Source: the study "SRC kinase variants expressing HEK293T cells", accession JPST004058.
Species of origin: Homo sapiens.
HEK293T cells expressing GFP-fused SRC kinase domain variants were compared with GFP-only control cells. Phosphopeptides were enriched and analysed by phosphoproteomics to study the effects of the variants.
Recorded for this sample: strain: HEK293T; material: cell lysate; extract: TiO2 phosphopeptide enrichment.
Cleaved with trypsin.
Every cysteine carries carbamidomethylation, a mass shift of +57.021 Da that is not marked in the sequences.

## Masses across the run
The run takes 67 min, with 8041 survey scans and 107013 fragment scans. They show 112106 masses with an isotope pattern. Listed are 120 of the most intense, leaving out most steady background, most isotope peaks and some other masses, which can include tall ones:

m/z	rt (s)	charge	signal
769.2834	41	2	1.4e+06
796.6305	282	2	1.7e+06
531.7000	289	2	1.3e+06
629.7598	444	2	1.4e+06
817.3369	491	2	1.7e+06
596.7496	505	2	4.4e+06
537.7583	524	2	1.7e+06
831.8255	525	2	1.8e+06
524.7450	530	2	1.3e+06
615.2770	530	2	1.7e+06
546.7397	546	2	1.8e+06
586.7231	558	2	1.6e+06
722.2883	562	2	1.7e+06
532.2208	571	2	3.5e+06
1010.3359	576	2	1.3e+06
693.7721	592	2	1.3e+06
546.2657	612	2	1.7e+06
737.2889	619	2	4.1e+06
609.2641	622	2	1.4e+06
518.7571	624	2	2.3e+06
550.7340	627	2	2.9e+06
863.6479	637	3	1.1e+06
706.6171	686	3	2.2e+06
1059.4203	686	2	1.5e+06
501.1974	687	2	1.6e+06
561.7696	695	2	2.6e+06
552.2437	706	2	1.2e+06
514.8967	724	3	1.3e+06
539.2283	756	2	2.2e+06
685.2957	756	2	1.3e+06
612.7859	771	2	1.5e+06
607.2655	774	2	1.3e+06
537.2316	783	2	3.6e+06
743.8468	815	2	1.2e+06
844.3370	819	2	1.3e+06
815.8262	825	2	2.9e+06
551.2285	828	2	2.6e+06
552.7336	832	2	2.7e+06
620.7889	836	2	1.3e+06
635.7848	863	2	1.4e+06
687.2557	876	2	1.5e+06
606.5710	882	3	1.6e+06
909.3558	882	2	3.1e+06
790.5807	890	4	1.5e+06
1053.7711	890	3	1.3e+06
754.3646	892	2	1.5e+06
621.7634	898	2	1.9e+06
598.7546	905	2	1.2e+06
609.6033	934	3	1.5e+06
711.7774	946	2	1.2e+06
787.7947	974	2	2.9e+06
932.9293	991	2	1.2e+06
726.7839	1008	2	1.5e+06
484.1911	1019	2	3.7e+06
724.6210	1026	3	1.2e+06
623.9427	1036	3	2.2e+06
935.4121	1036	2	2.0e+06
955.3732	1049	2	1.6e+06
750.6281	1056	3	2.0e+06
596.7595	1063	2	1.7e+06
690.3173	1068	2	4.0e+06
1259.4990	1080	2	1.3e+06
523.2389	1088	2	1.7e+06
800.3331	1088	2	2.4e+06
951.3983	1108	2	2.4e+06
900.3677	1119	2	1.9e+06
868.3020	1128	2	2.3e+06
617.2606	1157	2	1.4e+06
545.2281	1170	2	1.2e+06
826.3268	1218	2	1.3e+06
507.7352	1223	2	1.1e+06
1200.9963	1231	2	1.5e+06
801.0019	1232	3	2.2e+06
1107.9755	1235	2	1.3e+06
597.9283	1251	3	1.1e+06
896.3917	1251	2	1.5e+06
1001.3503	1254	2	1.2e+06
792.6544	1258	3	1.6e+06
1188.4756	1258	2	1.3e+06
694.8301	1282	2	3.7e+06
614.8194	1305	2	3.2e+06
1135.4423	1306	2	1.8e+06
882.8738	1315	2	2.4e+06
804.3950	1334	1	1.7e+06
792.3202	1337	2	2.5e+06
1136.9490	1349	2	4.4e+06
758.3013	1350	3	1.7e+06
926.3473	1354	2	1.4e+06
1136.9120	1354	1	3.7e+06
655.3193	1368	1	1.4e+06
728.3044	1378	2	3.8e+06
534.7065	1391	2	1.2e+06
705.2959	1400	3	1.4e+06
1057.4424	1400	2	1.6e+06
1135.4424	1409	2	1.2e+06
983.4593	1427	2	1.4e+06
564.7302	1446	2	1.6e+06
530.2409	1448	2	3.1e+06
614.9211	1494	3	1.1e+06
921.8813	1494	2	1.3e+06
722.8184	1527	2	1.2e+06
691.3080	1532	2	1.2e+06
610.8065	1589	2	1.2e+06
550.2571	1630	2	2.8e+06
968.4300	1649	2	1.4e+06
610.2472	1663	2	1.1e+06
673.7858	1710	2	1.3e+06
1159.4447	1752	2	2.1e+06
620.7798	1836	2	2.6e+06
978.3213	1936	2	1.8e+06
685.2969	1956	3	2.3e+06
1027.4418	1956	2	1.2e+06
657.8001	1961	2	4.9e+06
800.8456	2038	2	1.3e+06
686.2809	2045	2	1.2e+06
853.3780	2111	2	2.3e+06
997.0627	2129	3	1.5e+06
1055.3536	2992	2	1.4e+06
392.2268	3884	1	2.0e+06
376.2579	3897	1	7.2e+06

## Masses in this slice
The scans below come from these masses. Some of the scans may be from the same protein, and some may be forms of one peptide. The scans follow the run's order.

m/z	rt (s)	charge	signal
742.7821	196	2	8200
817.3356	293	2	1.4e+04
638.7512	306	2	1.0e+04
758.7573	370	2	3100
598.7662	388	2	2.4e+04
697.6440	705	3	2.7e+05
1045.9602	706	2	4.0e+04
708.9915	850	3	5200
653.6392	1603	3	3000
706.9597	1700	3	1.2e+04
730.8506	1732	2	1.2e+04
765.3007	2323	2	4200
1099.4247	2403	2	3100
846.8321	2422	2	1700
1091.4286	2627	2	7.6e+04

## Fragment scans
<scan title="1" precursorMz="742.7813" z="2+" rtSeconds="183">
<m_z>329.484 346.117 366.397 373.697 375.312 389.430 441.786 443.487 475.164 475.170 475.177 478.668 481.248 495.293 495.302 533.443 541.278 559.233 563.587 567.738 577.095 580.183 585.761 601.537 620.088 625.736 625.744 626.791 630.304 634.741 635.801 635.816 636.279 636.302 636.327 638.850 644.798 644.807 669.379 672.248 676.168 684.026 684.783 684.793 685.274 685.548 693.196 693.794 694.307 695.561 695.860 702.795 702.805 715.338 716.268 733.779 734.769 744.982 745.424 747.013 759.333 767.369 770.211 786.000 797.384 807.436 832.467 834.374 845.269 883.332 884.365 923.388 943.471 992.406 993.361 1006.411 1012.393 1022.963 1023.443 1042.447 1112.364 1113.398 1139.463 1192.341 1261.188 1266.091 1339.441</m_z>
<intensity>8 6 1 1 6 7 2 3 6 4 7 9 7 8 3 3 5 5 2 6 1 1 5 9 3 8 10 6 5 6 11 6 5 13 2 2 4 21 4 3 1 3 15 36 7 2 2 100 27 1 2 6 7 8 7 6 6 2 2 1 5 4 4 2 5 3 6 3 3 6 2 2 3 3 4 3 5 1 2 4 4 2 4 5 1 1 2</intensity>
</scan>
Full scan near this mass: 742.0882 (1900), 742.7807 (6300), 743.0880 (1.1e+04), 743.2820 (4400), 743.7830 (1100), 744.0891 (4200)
Matches:
  SEEEQS[Phospho]SSS[Phospho]VKK [0.60]
  SEEEQS[Phospho]SS[Phospho]SVKK [0.10]
  SEEEQS[Phospho]S[Phospho]SSVKK [0.10]
Matched peaks (best match): 541.278 y4 | 715.338 y6 | 634.741 y10^2 | 475.170 b4 | 770.211 b6 | 993.361 y8-17 | 585.761 y10-98^2 | 625.736 y10-18^2 | 672.248 b6-98 | 1112.364 b10-98 | 1192.341 b10-18 | 693.794 p-98^2 | 733.779 p-18^2

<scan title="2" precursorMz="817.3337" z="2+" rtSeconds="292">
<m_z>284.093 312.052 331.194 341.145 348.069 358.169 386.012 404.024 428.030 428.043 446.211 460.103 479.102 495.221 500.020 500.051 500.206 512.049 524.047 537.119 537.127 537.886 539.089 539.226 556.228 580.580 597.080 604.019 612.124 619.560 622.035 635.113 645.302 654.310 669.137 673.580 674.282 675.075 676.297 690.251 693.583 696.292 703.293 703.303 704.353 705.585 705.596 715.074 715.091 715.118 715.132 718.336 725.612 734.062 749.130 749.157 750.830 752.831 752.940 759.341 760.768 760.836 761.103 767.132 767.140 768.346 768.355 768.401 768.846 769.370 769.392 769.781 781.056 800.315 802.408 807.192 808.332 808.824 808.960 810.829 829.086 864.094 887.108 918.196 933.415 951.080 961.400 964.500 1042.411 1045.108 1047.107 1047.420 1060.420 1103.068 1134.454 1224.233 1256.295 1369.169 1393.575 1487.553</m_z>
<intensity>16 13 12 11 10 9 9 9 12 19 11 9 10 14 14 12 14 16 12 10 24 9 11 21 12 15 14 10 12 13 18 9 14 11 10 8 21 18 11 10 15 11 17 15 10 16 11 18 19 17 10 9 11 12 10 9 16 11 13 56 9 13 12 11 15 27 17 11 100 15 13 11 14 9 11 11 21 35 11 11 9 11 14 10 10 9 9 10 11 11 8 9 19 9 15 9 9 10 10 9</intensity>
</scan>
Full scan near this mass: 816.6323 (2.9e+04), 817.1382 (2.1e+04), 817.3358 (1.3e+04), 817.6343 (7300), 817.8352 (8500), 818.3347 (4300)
Matches:
  NDKSEEEQSSS[Phospho]SVK [0.45]
  NDKSEEEQSSSS[Phospho]VK [0.45]
  NDKSEEEQSS[Phospho]SSVK [0.05]
Matched peaks (best match): 500.206 y4 | 674.282 y6 | 1060.420 y9 | 358.169 b3 | 703.293 b6 | 1047.420 b9 | 1134.454 b10 | 1487.553 b13 | 704.353 y7-98 | 1042.411 y9-18 | 341.145 b3-17 | 556.228 b5-18 | 768.346 p-98^2 | 808.332 p-18^2 | 808.824 p-17^2

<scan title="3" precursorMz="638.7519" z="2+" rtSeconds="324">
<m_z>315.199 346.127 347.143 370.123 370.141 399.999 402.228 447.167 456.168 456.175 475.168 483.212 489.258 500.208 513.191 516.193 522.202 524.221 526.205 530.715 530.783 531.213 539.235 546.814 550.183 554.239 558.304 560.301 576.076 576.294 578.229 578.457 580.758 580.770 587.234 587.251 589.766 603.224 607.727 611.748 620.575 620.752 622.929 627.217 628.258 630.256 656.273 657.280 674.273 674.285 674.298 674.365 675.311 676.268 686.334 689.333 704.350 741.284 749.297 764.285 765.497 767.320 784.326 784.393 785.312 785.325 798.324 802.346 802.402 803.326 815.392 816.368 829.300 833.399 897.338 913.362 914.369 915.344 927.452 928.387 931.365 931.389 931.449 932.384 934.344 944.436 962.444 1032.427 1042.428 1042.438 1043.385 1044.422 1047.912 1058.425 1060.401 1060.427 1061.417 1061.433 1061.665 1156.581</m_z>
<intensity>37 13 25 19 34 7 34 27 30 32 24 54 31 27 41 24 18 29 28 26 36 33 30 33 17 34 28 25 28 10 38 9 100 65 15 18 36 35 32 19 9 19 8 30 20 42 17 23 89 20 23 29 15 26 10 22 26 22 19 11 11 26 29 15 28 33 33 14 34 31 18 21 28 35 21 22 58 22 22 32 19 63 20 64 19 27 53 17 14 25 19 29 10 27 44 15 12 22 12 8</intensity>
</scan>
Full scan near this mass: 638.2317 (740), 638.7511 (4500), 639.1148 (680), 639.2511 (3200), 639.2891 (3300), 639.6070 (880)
Matches:
  SEEEQSSSS[Phospho]VK [0.55]
  SEEEQSSS[Phospho]SVK [0.35]
  SEEEQSS[Phospho]SSVK [0.10]
Matched peaks (best match): 500.208 y4 | 587.251 y5 | 674.273 y6 | 802.346 y7 | 931.389 y8 | 1060.427 y9 | 530.715 y9^2 | 346.127 b3 | 475.168 b4 | 603.224 b5 | 315.199 y3-98 | 402.228 y4-98 | 489.258 y5-98 | 576.294 y6-98 | 656.273 y6-18 | 704.350 y7-98 | 784.326 y7-18 | 785.312 y7-17 | 833.399 y8-98 | 913.362 y8-18 | 962.444 y9-98 | 1042.428 y9-18 | 1043.385 y9-17 | 522.202 y9-17^2 | 1032.427 b10-98 | 589.766 p-98^2 | 516.193 int. EEEQ | 531.213 y9^2 isotope | 932.384 y8 isotope

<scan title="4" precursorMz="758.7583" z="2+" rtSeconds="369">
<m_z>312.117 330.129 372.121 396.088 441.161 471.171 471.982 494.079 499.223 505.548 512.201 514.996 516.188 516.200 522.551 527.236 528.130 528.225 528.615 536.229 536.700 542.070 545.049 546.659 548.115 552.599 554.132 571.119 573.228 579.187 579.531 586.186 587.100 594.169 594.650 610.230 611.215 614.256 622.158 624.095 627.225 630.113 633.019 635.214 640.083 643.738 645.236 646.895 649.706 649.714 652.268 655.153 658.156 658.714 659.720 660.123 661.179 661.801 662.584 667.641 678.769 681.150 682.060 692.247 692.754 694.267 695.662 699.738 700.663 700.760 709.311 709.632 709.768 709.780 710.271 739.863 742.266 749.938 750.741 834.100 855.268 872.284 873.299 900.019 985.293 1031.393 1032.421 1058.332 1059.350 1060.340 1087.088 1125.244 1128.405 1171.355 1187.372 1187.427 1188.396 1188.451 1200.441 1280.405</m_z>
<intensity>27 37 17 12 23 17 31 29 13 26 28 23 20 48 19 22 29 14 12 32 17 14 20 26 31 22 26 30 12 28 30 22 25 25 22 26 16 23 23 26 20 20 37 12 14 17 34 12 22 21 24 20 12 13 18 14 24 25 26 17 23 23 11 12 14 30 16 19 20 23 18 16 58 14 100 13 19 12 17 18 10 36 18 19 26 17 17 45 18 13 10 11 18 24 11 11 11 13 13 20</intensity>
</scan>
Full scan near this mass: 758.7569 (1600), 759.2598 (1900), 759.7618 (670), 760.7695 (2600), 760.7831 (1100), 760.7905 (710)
Matches:
  EAEEGEDDRDS[Phospho]AN [0.98]
Matched peaks: 872.284 y7 | 1058.332 y9 | 1187.372 y10 | 658.714 y11^2 | 330.129 b3 | 516.188 b5 | 645.236 b6 | 1031.393 b9 | 516.200 b9^2 | 855.268 y7-17 | 649.714 y11-18^2 | 312.117 b3-18 | 441.161 b4-18 | 627.225 b6-18 | 742.266 b7-18 | 1128.405 b10-18 | 643.738 b12-98^2 | 709.768 p-98^2

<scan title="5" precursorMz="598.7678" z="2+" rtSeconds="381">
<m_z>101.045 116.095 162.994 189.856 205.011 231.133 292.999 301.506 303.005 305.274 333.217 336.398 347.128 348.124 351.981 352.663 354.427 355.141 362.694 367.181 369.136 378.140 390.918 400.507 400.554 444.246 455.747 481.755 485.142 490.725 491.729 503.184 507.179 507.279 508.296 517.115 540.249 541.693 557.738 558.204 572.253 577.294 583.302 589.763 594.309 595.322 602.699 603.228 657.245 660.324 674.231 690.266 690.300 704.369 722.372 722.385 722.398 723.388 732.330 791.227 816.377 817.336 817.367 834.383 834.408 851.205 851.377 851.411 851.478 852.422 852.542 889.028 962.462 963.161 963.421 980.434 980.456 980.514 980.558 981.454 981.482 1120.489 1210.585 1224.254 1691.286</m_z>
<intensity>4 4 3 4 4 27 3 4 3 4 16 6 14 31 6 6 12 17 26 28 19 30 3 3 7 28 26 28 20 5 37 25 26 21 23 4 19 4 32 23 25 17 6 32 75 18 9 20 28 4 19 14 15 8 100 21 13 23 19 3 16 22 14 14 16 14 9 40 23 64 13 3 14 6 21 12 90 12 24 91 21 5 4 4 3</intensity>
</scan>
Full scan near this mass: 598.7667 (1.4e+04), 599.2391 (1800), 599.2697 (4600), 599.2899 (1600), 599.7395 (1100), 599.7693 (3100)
Matches:
  SEEEQSSSSVK [0.99]
Matched peaks: 333.217 y3 | 507.279 y5 | 594.309 y6 | 722.372 y7 | 851.411 y8 | 980.456 y9 | 490.725 y9^2 | 603.228 b5 | 690.266 b6 | 704.369 y7-18 | 834.383 y8-17 | 963.421 y9-17 | 589.763 p-18^2 | 981.454 y9 isotope

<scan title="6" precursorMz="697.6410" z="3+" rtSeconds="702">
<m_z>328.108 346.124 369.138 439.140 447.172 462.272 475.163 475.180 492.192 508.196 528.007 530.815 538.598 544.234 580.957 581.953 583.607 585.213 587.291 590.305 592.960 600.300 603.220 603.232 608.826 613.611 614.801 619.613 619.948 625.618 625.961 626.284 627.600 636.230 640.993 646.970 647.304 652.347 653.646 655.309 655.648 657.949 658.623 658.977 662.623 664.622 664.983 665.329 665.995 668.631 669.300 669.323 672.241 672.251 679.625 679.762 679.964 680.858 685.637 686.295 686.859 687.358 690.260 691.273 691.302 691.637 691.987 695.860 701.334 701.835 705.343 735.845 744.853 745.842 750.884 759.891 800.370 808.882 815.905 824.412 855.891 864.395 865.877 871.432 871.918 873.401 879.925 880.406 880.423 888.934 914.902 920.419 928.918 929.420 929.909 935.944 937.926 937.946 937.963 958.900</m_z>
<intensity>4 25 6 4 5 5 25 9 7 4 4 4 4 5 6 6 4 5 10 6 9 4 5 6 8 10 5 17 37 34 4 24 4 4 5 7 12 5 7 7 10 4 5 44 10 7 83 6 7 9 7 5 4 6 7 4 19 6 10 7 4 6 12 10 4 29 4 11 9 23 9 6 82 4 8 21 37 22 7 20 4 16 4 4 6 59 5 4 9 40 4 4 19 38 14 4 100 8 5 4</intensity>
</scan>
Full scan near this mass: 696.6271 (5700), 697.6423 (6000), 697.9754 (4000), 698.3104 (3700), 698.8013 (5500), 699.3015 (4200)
Matches:
  SEEEQSSSS[Phospho]VKKDETNVK [0.50]
  SEEEQSSS[Phospho]SVKKDETNVK [0.30]
  SEEEQSS[Phospho]SSVKKDETNVK [0.05]
Matched peaks (best match): 590.305 y5 | 705.343 y6 | 701.334 y12^2 | 744.853 y13^2 | 808.882 y14^2 | 873.401 y15^2 | 937.926 y16^2 | 625.618 y16^3 | 668.631 y17^3 | 346.124 b3 | 475.163 b4 | 603.220 b5 | 690.260 b6 | 608.826 y11-98^2 | 652.347 y12-98^2 | 695.860 y13-98^2 | 735.845 y13-18^2 | 759.891 y14-98^2 | 800.370 y14-17^2 | 824.412 y15-98^2 | 864.395 y15-18^2 | 888.934 y16-98^2 | 928.918 y16-18^2 | 929.420 y16-17^2 | 328.108 b3-18 | 585.213 b5-18 | 672.251 b6-18 | 447.172 a4 | 664.983 p-98^3 | 691.637 p-18^3

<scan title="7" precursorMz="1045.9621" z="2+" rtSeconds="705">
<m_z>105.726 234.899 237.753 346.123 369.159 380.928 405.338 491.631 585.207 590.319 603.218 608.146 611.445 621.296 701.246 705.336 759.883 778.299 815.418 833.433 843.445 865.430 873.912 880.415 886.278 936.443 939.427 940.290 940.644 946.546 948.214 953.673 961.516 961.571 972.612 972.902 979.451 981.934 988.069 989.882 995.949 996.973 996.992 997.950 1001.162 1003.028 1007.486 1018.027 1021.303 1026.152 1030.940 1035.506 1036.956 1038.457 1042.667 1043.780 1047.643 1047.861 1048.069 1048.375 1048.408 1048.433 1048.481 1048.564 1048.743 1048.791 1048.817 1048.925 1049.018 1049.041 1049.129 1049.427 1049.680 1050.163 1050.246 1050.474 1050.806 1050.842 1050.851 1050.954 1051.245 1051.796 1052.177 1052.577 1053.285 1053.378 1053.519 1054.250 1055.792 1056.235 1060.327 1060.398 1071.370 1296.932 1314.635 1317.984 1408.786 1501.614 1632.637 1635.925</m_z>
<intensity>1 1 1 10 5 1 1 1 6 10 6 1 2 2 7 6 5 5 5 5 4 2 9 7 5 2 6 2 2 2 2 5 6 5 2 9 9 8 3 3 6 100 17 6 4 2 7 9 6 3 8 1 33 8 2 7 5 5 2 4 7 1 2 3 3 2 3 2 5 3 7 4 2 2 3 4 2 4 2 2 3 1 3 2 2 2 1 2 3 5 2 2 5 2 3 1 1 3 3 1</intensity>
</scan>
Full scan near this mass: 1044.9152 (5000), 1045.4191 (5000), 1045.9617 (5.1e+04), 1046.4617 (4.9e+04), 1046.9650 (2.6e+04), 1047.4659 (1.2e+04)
Matches:
  SEEEQSSSS[Phospho]VKKDETNVK [0.40]
  SEEEQSSS[Phospho]SVKKDETNVK [0.35]
  SEEEQS[Phospho]SSSVKKDETNVK [0.10]
  SEEEQSS[Phospho]SSVKKDETNVK [0.10]
Matched peaks (best match): 590.319 y5 | 705.336 y6 | 833.433 y7 | 961.516 y8 | 1314.635 y11 | 346.123 b3 | 603.218 b5 | 1501.614 b13 | 972.902 b17^2 | 815.418 y7-18 | 759.883 y14-98^2 | 585.207 b5-18 | 996.973 p-98^2 | 1036.956 p-18^2

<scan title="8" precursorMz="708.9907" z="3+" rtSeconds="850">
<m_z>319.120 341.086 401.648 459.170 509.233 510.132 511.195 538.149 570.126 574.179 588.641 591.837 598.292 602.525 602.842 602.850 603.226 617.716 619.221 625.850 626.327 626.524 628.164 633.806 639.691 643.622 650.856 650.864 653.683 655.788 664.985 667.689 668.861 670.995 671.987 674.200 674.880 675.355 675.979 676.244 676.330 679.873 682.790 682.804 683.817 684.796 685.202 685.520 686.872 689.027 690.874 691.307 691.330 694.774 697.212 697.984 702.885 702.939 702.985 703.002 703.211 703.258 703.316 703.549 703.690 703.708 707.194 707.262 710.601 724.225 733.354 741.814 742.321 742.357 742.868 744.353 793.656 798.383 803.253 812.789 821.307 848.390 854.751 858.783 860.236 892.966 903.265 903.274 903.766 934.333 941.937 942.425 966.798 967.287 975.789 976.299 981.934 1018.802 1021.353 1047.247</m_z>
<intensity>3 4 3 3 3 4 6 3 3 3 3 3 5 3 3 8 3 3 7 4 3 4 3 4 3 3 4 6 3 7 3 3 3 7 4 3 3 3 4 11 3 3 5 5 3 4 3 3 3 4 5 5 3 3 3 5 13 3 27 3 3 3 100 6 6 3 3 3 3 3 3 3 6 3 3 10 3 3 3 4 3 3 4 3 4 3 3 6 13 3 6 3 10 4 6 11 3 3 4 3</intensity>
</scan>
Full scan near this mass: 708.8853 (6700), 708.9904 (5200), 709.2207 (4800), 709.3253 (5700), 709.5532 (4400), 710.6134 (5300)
Matches:
  QNSTLVGDKRS[Phospho]DPEQNEK [0.90]
Matched peaks: 744.353 y6 | 655.788 y10^2 | 741.814 y12^2 | 941.937 y16^2 | 633.806 b11^2 | 691.307 b12^2 | 742.357 y13-98^2 | 626.327 b6-17 | 682.790 b12-17^2 | 676.330 p-98^3 | 702.985 p-18^3 | 703.316 p-17^3

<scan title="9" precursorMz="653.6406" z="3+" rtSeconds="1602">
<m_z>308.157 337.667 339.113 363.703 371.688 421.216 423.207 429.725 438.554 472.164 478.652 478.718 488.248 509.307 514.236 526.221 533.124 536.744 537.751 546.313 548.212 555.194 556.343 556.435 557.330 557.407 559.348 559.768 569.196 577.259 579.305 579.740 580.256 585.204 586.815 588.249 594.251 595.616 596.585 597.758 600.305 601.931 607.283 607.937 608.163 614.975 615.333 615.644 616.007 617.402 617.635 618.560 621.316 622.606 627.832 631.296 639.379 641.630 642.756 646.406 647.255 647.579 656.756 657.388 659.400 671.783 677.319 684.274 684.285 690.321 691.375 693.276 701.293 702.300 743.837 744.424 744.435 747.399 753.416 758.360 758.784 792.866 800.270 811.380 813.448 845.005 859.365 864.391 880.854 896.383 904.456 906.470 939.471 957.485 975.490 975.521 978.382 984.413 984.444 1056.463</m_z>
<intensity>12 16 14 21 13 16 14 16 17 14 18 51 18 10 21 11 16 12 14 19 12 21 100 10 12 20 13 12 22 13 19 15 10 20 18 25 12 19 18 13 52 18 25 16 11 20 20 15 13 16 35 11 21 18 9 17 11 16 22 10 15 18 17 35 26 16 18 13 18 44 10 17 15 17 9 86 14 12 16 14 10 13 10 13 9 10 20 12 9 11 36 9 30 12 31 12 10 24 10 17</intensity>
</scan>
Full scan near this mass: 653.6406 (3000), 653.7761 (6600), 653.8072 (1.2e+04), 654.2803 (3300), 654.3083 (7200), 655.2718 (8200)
Matches:
  LKT[Phospho]PST[Phospho]PVACSTPAQLK [0.75]
  LKTPS[Phospho]T[Phospho]PVACSTPAQLK [0.25]
Matched peaks (best match): 556.343 y5 | 657.388 y6 | 744.424 y7 | 904.456 y8 | 975.490 y9 | 488.248 y9^2 | 859.365 y15^2 | 607.283 b5 | 984.413 b8 | 639.379 y6-18 | 627.832 y12-98^2 | 509.307 b5-98 | 690.321 b6-98 | 957.485 b9-98 | 642.756 b11-18^2 | 693.276 b12-18^2

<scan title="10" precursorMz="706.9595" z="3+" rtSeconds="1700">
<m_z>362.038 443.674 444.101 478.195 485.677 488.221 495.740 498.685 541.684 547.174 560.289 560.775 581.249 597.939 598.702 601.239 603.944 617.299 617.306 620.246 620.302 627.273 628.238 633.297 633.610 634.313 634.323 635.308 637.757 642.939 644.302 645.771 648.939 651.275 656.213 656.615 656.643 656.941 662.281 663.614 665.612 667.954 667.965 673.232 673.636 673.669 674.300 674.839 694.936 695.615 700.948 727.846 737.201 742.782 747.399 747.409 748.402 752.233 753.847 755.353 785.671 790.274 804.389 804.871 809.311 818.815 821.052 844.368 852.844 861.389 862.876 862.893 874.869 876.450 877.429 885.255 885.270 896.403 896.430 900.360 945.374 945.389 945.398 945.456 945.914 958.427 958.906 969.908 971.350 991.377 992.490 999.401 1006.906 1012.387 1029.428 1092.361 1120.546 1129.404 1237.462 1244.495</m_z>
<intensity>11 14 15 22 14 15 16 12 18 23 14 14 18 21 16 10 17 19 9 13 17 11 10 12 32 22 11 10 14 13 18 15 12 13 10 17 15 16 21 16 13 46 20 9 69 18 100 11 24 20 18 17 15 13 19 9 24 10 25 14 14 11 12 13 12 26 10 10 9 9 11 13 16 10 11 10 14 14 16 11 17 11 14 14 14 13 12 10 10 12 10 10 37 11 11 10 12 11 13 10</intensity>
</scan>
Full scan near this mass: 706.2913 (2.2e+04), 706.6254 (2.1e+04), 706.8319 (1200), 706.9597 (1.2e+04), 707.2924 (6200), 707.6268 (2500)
Matches:
  NNS[Phospho]NTCNIENELEDSRK via the M+2 peak [0.80]
Matched peaks: 634.313 y5 | 747.399 y6 | 876.450 y7 | 495.740 y8^2 | 753.847 y12^2 | 861.389 y14^2 | 885.255 b7 | 617.299 y5-17 | 673.232 b6-98 | 900.360 b8-98 | 673.636 p-98^3 | 748.402 y6 isotope

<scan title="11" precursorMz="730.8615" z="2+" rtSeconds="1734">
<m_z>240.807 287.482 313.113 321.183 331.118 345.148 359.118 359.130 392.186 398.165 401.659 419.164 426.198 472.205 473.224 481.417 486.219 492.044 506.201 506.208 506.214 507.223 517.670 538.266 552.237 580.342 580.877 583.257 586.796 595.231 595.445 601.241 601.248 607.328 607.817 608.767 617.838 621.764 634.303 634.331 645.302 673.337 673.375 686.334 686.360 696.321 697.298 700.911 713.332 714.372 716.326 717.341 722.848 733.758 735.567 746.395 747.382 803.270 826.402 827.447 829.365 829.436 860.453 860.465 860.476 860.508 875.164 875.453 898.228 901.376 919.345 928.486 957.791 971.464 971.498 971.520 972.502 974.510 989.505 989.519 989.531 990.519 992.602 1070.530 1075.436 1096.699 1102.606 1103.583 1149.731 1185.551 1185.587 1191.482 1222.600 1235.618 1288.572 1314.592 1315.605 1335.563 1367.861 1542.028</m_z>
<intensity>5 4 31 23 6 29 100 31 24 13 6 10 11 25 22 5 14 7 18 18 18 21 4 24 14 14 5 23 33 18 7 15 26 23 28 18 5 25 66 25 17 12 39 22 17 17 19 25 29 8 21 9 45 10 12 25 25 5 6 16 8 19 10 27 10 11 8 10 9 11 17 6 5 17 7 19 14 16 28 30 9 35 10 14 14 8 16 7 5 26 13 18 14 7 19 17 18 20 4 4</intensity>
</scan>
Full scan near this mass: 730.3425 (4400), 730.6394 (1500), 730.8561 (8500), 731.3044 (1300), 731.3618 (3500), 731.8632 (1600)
Matches:
  DDQLELIKDDEK [0.99]
Matched peaks: 506.208 y4 | 634.303 y5 | 747.382 y6 | 860.476 y7 | 989.519 y8 | 1102.606 y9 | 673.337 y11^2 | 359.118 b3 | 472.205 b4 | 601.248 b5 | 1070.530 b9 | 1185.551 b10 | 1314.592 b11 | 971.498 y8-18 | 972.502 y8-17 | 607.328 y10-17^2 | 696.321 b6-18 | 697.298 b6-17 | 331.118 a3 | 486.219 int. DQLE | 990.519 y8 isotope | 1315.605 b11 isotope

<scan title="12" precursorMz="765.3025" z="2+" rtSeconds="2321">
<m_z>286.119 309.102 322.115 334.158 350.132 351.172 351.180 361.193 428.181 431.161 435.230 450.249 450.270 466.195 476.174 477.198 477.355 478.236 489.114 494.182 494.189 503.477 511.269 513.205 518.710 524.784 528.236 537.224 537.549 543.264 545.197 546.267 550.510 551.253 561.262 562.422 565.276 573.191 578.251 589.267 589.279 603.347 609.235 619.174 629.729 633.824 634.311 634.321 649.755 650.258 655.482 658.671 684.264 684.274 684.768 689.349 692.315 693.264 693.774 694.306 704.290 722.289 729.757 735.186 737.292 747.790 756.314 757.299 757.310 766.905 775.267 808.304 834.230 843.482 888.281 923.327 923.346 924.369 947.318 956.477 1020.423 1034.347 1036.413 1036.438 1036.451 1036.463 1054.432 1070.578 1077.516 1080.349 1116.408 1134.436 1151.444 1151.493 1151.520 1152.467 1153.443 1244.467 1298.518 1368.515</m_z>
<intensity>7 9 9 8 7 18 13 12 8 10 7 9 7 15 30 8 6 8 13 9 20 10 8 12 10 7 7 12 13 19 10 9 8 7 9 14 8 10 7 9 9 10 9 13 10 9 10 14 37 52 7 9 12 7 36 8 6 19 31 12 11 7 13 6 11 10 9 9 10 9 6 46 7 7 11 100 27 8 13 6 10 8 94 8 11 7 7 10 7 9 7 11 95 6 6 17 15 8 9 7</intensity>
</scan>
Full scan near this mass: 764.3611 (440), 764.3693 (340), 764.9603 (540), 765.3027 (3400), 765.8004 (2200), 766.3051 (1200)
Matches:
  GSSFDLDY[Phospho]DFQR [0.99]
Matched peaks: 450.249 y3 | 565.276 y4 | 808.304 y5 | 923.327 y6 | 1036.413 y7 | 518.710 y7^2 | 1151.444 y8 | 1298.518 y9 | 649.755 y9^2 | 693.264 y10^2 | 494.189 b5 | 722.289 b7 | 1080.349 b9 | 1134.436 y8-17 | 1368.515 y10-17 | 684.264 y10-18^2 | 684.768 y10-17^2 | 476.174 b5-18 | 589.267 b6-18 | 704.290 b7-18 | 947.318 b8-18 | 466.195 a5 | 694.306 a7 | 650.258 y9^2 isotope

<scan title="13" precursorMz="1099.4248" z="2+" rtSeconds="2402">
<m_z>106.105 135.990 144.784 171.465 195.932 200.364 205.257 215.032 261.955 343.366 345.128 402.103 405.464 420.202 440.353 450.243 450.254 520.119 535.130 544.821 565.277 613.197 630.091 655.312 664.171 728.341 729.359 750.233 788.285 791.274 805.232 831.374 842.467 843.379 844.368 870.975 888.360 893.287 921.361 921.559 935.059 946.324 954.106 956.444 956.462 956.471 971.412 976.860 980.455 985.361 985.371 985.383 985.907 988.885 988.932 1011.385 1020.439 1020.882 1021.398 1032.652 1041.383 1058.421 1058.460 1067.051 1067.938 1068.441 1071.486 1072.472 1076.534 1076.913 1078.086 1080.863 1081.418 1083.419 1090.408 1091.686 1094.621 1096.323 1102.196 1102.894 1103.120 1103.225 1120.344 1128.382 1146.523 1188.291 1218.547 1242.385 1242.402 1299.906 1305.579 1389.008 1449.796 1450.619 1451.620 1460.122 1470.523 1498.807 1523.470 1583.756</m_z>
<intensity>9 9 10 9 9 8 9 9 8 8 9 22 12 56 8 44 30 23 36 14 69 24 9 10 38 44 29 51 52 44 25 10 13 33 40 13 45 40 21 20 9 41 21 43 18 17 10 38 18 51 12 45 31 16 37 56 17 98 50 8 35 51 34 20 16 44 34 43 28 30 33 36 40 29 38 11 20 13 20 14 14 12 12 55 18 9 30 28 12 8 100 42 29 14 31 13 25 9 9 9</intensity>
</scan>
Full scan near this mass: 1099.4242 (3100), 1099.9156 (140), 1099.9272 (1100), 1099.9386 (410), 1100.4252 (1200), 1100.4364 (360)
Matches:
  SAAEM[Oxidation]Y[Phospho]GSSFDLDYDFQR [0.65]
  S[Phospho]AAEM[Oxidation]YGSSFDLDYDFQR [0.20]
Matched peaks (best match): 450.243 y3 | 565.277 y4 | 728.341 y5 | 843.379 y6 | 956.444 y7 | 1071.486 y8 | 1218.547 y9 | 1305.579 y10 | 893.287 b8 | 1242.402 b11 | 1470.523 b13 | 1011.385 y16-18^2 | 1090.408 p-18^2 | 520.119 int. EM[Oxidation]Y[Phospho] | 535.130 int. M[Oxidation]Y[Phospho]GS

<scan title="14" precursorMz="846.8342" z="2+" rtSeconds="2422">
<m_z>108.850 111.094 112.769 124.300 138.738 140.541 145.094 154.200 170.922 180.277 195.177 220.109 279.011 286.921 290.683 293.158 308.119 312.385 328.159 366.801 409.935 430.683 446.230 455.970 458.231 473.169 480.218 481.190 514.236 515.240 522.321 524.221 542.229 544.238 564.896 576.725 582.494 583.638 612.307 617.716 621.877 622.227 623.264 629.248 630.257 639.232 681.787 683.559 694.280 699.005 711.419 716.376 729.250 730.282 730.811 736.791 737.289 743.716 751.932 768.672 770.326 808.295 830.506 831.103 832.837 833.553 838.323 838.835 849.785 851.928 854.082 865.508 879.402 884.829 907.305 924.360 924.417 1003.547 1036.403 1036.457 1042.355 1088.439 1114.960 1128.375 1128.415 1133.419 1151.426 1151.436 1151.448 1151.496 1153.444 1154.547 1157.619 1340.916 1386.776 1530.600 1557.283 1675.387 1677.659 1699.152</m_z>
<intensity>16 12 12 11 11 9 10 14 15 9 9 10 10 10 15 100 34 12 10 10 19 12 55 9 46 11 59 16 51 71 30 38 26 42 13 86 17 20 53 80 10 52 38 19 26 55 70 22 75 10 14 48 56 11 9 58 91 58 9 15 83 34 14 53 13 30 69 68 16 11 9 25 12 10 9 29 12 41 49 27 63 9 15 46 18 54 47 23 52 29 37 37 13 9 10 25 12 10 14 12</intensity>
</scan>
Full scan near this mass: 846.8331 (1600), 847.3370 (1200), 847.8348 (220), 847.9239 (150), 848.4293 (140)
Against scan 12, this peptide measures about 163.06 Da heavier. Recurring here: scan 12's y5, y7 and y8.
Matches:
  YGSSFDLDY[Phospho]DFQR [0.99]
Matched peaks: 808.295 y5 | 1036.403 y7 | 1151.436 y8 | 736.791 y11^2 | 308.119 b3 | 542.229 b5 | 770.326 b7 | 1128.375 b9 | 1133.419 y8-18 | 524.221 b5-18 | 639.232 b6-18 | 838.323 p-17^2 | 737.289 y11^2 isotope

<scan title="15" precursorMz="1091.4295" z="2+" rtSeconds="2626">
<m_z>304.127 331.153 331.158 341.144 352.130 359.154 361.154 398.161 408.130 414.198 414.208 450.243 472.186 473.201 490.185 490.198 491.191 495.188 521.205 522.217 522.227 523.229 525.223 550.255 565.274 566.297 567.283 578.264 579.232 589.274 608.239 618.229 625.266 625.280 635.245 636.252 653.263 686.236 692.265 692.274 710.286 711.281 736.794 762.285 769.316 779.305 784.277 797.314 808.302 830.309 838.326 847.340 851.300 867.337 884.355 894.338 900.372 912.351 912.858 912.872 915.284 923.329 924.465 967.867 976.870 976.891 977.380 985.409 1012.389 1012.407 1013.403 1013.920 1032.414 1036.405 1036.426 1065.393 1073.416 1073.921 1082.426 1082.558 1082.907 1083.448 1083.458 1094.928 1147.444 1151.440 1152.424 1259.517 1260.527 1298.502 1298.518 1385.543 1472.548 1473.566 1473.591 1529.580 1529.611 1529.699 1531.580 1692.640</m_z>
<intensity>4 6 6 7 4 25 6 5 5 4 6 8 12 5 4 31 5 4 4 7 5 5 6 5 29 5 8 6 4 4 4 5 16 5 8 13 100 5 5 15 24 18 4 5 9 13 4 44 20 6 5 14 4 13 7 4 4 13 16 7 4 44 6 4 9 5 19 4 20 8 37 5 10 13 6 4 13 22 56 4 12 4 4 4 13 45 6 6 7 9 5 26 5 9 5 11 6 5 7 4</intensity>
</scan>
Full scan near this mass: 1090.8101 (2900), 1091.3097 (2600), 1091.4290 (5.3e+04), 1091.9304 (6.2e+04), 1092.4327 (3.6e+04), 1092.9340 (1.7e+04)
Against scan 14, this peptide measures about 489.19 Da heavier. The peaks in common include scan 14's y5, y7, y8 and y11^2. Shifted by that mass: scan 14's b3 to 797.314 (b8 here), b7 to 1259.517 (b12 here).
Matches:
  SAAEMYGSSFDLDY[Phospho]DFQR [0.99]
Matched peaks: 450.243 y3 | 565.274 y4 | 808.302 y5 | 923.329 y6 | 1036.405 y7 | 1151.440 y8 | 1298.502 y9 | 1385.543 y10 | 1472.548 y11 | 736.794 y11^2 | 1529.580 y12 | 1692.640 y13 | 912.351 y14^2 | 976.870 y15^2 | 1012.389 y16^2 | 359.154 b4 | 490.198 b5 | 653.263 b6 | 710.286 b7 | 797.314 b8 | 884.355 b9 | 1259.517 b12 | 838.326 y13-17^2 | 967.867 y15-18^2 | 341.144 b4-18 | 472.186 b5-18 | 635.245 b6-18 | 692.274 b7-18 | 779.305 b8-18 | 1013.403 b10-18 | 331.158 a4 | 625.266 a6 | 769.316 a8 | 1082.426 p-18^2 | 1082.907 p-17^2 | 352.130 int. MYG | 495.188 int. AEMY | 912.858 y14^2 isotope | 977.380 y15^2 isotope | 1260.527 b12 isotope

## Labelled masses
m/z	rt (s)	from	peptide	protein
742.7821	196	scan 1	SEEEQS[Phospho]SSS[Phospho]VKK (site uncertain)	HNRNPC
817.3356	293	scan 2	NDKSEEEQSSS[Phospho]SVK (site uncertain)	HNRNPC
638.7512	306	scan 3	SEEEQSSSS[Phospho]VK (site uncertain)	HNRNPC
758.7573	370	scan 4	EAEEGEDDRDS[Phospho]AN	HNRNPC
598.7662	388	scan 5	SEEEQSSSSVK	HNRNPC
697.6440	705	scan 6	SEEEQSSSS[Phospho]VKKDETNVK (site uncertain)	HNRNPC
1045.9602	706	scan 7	SEEEQSSSS[Phospho]VKKDETNVK (site uncertain)	HNRNPC
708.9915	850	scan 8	QNSTLVGDKRS[Phospho]DPEQNEK	ATAD2
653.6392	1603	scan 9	LKT[Phospho]PST[Phospho]PVACSTPAQLK (site uncertain)	ATAD2
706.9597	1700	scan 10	NNS[Phospho]NTCNIENELEDSRK via the M+2 peak (uncertain)	ATAD2, if the peptide is right
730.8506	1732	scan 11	DDQLELIKDDEK	HNRNPC (or a close relative)
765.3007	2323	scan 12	GSSFDLDY[Phospho]DFQR	a variant or close relative of HNRNPC
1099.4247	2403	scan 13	SAAEM[Oxidation]Y[Phospho]GSSFDLDYDFQR (site uncertain)	a variant or close relative of HNRNPC
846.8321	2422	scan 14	YGSSFDLDY[Phospho]DFQR	a variant or close relative of HNRNPC
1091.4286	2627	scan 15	SAAEMYGSSFDLDY[Phospho]DFQR	a variant or close relative of HNRNPC

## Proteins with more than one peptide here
- Scans 1, 2, 3, 4, 5, 6, 7, 11, 12, 13, 14 and 15: 9 peptides of Heterogeneous nuclear ribonucleoproteins C1/C2 (HNRNPC, P07910) or of its close relatives.
- Scans 8 and 9: 2 peptides of ATPase family AAA domain-containing protein 2 (ATAD2, Q6PL18). These scans cover residues 1129-1163 of its 1390 residues. Scan 10 may belong here too.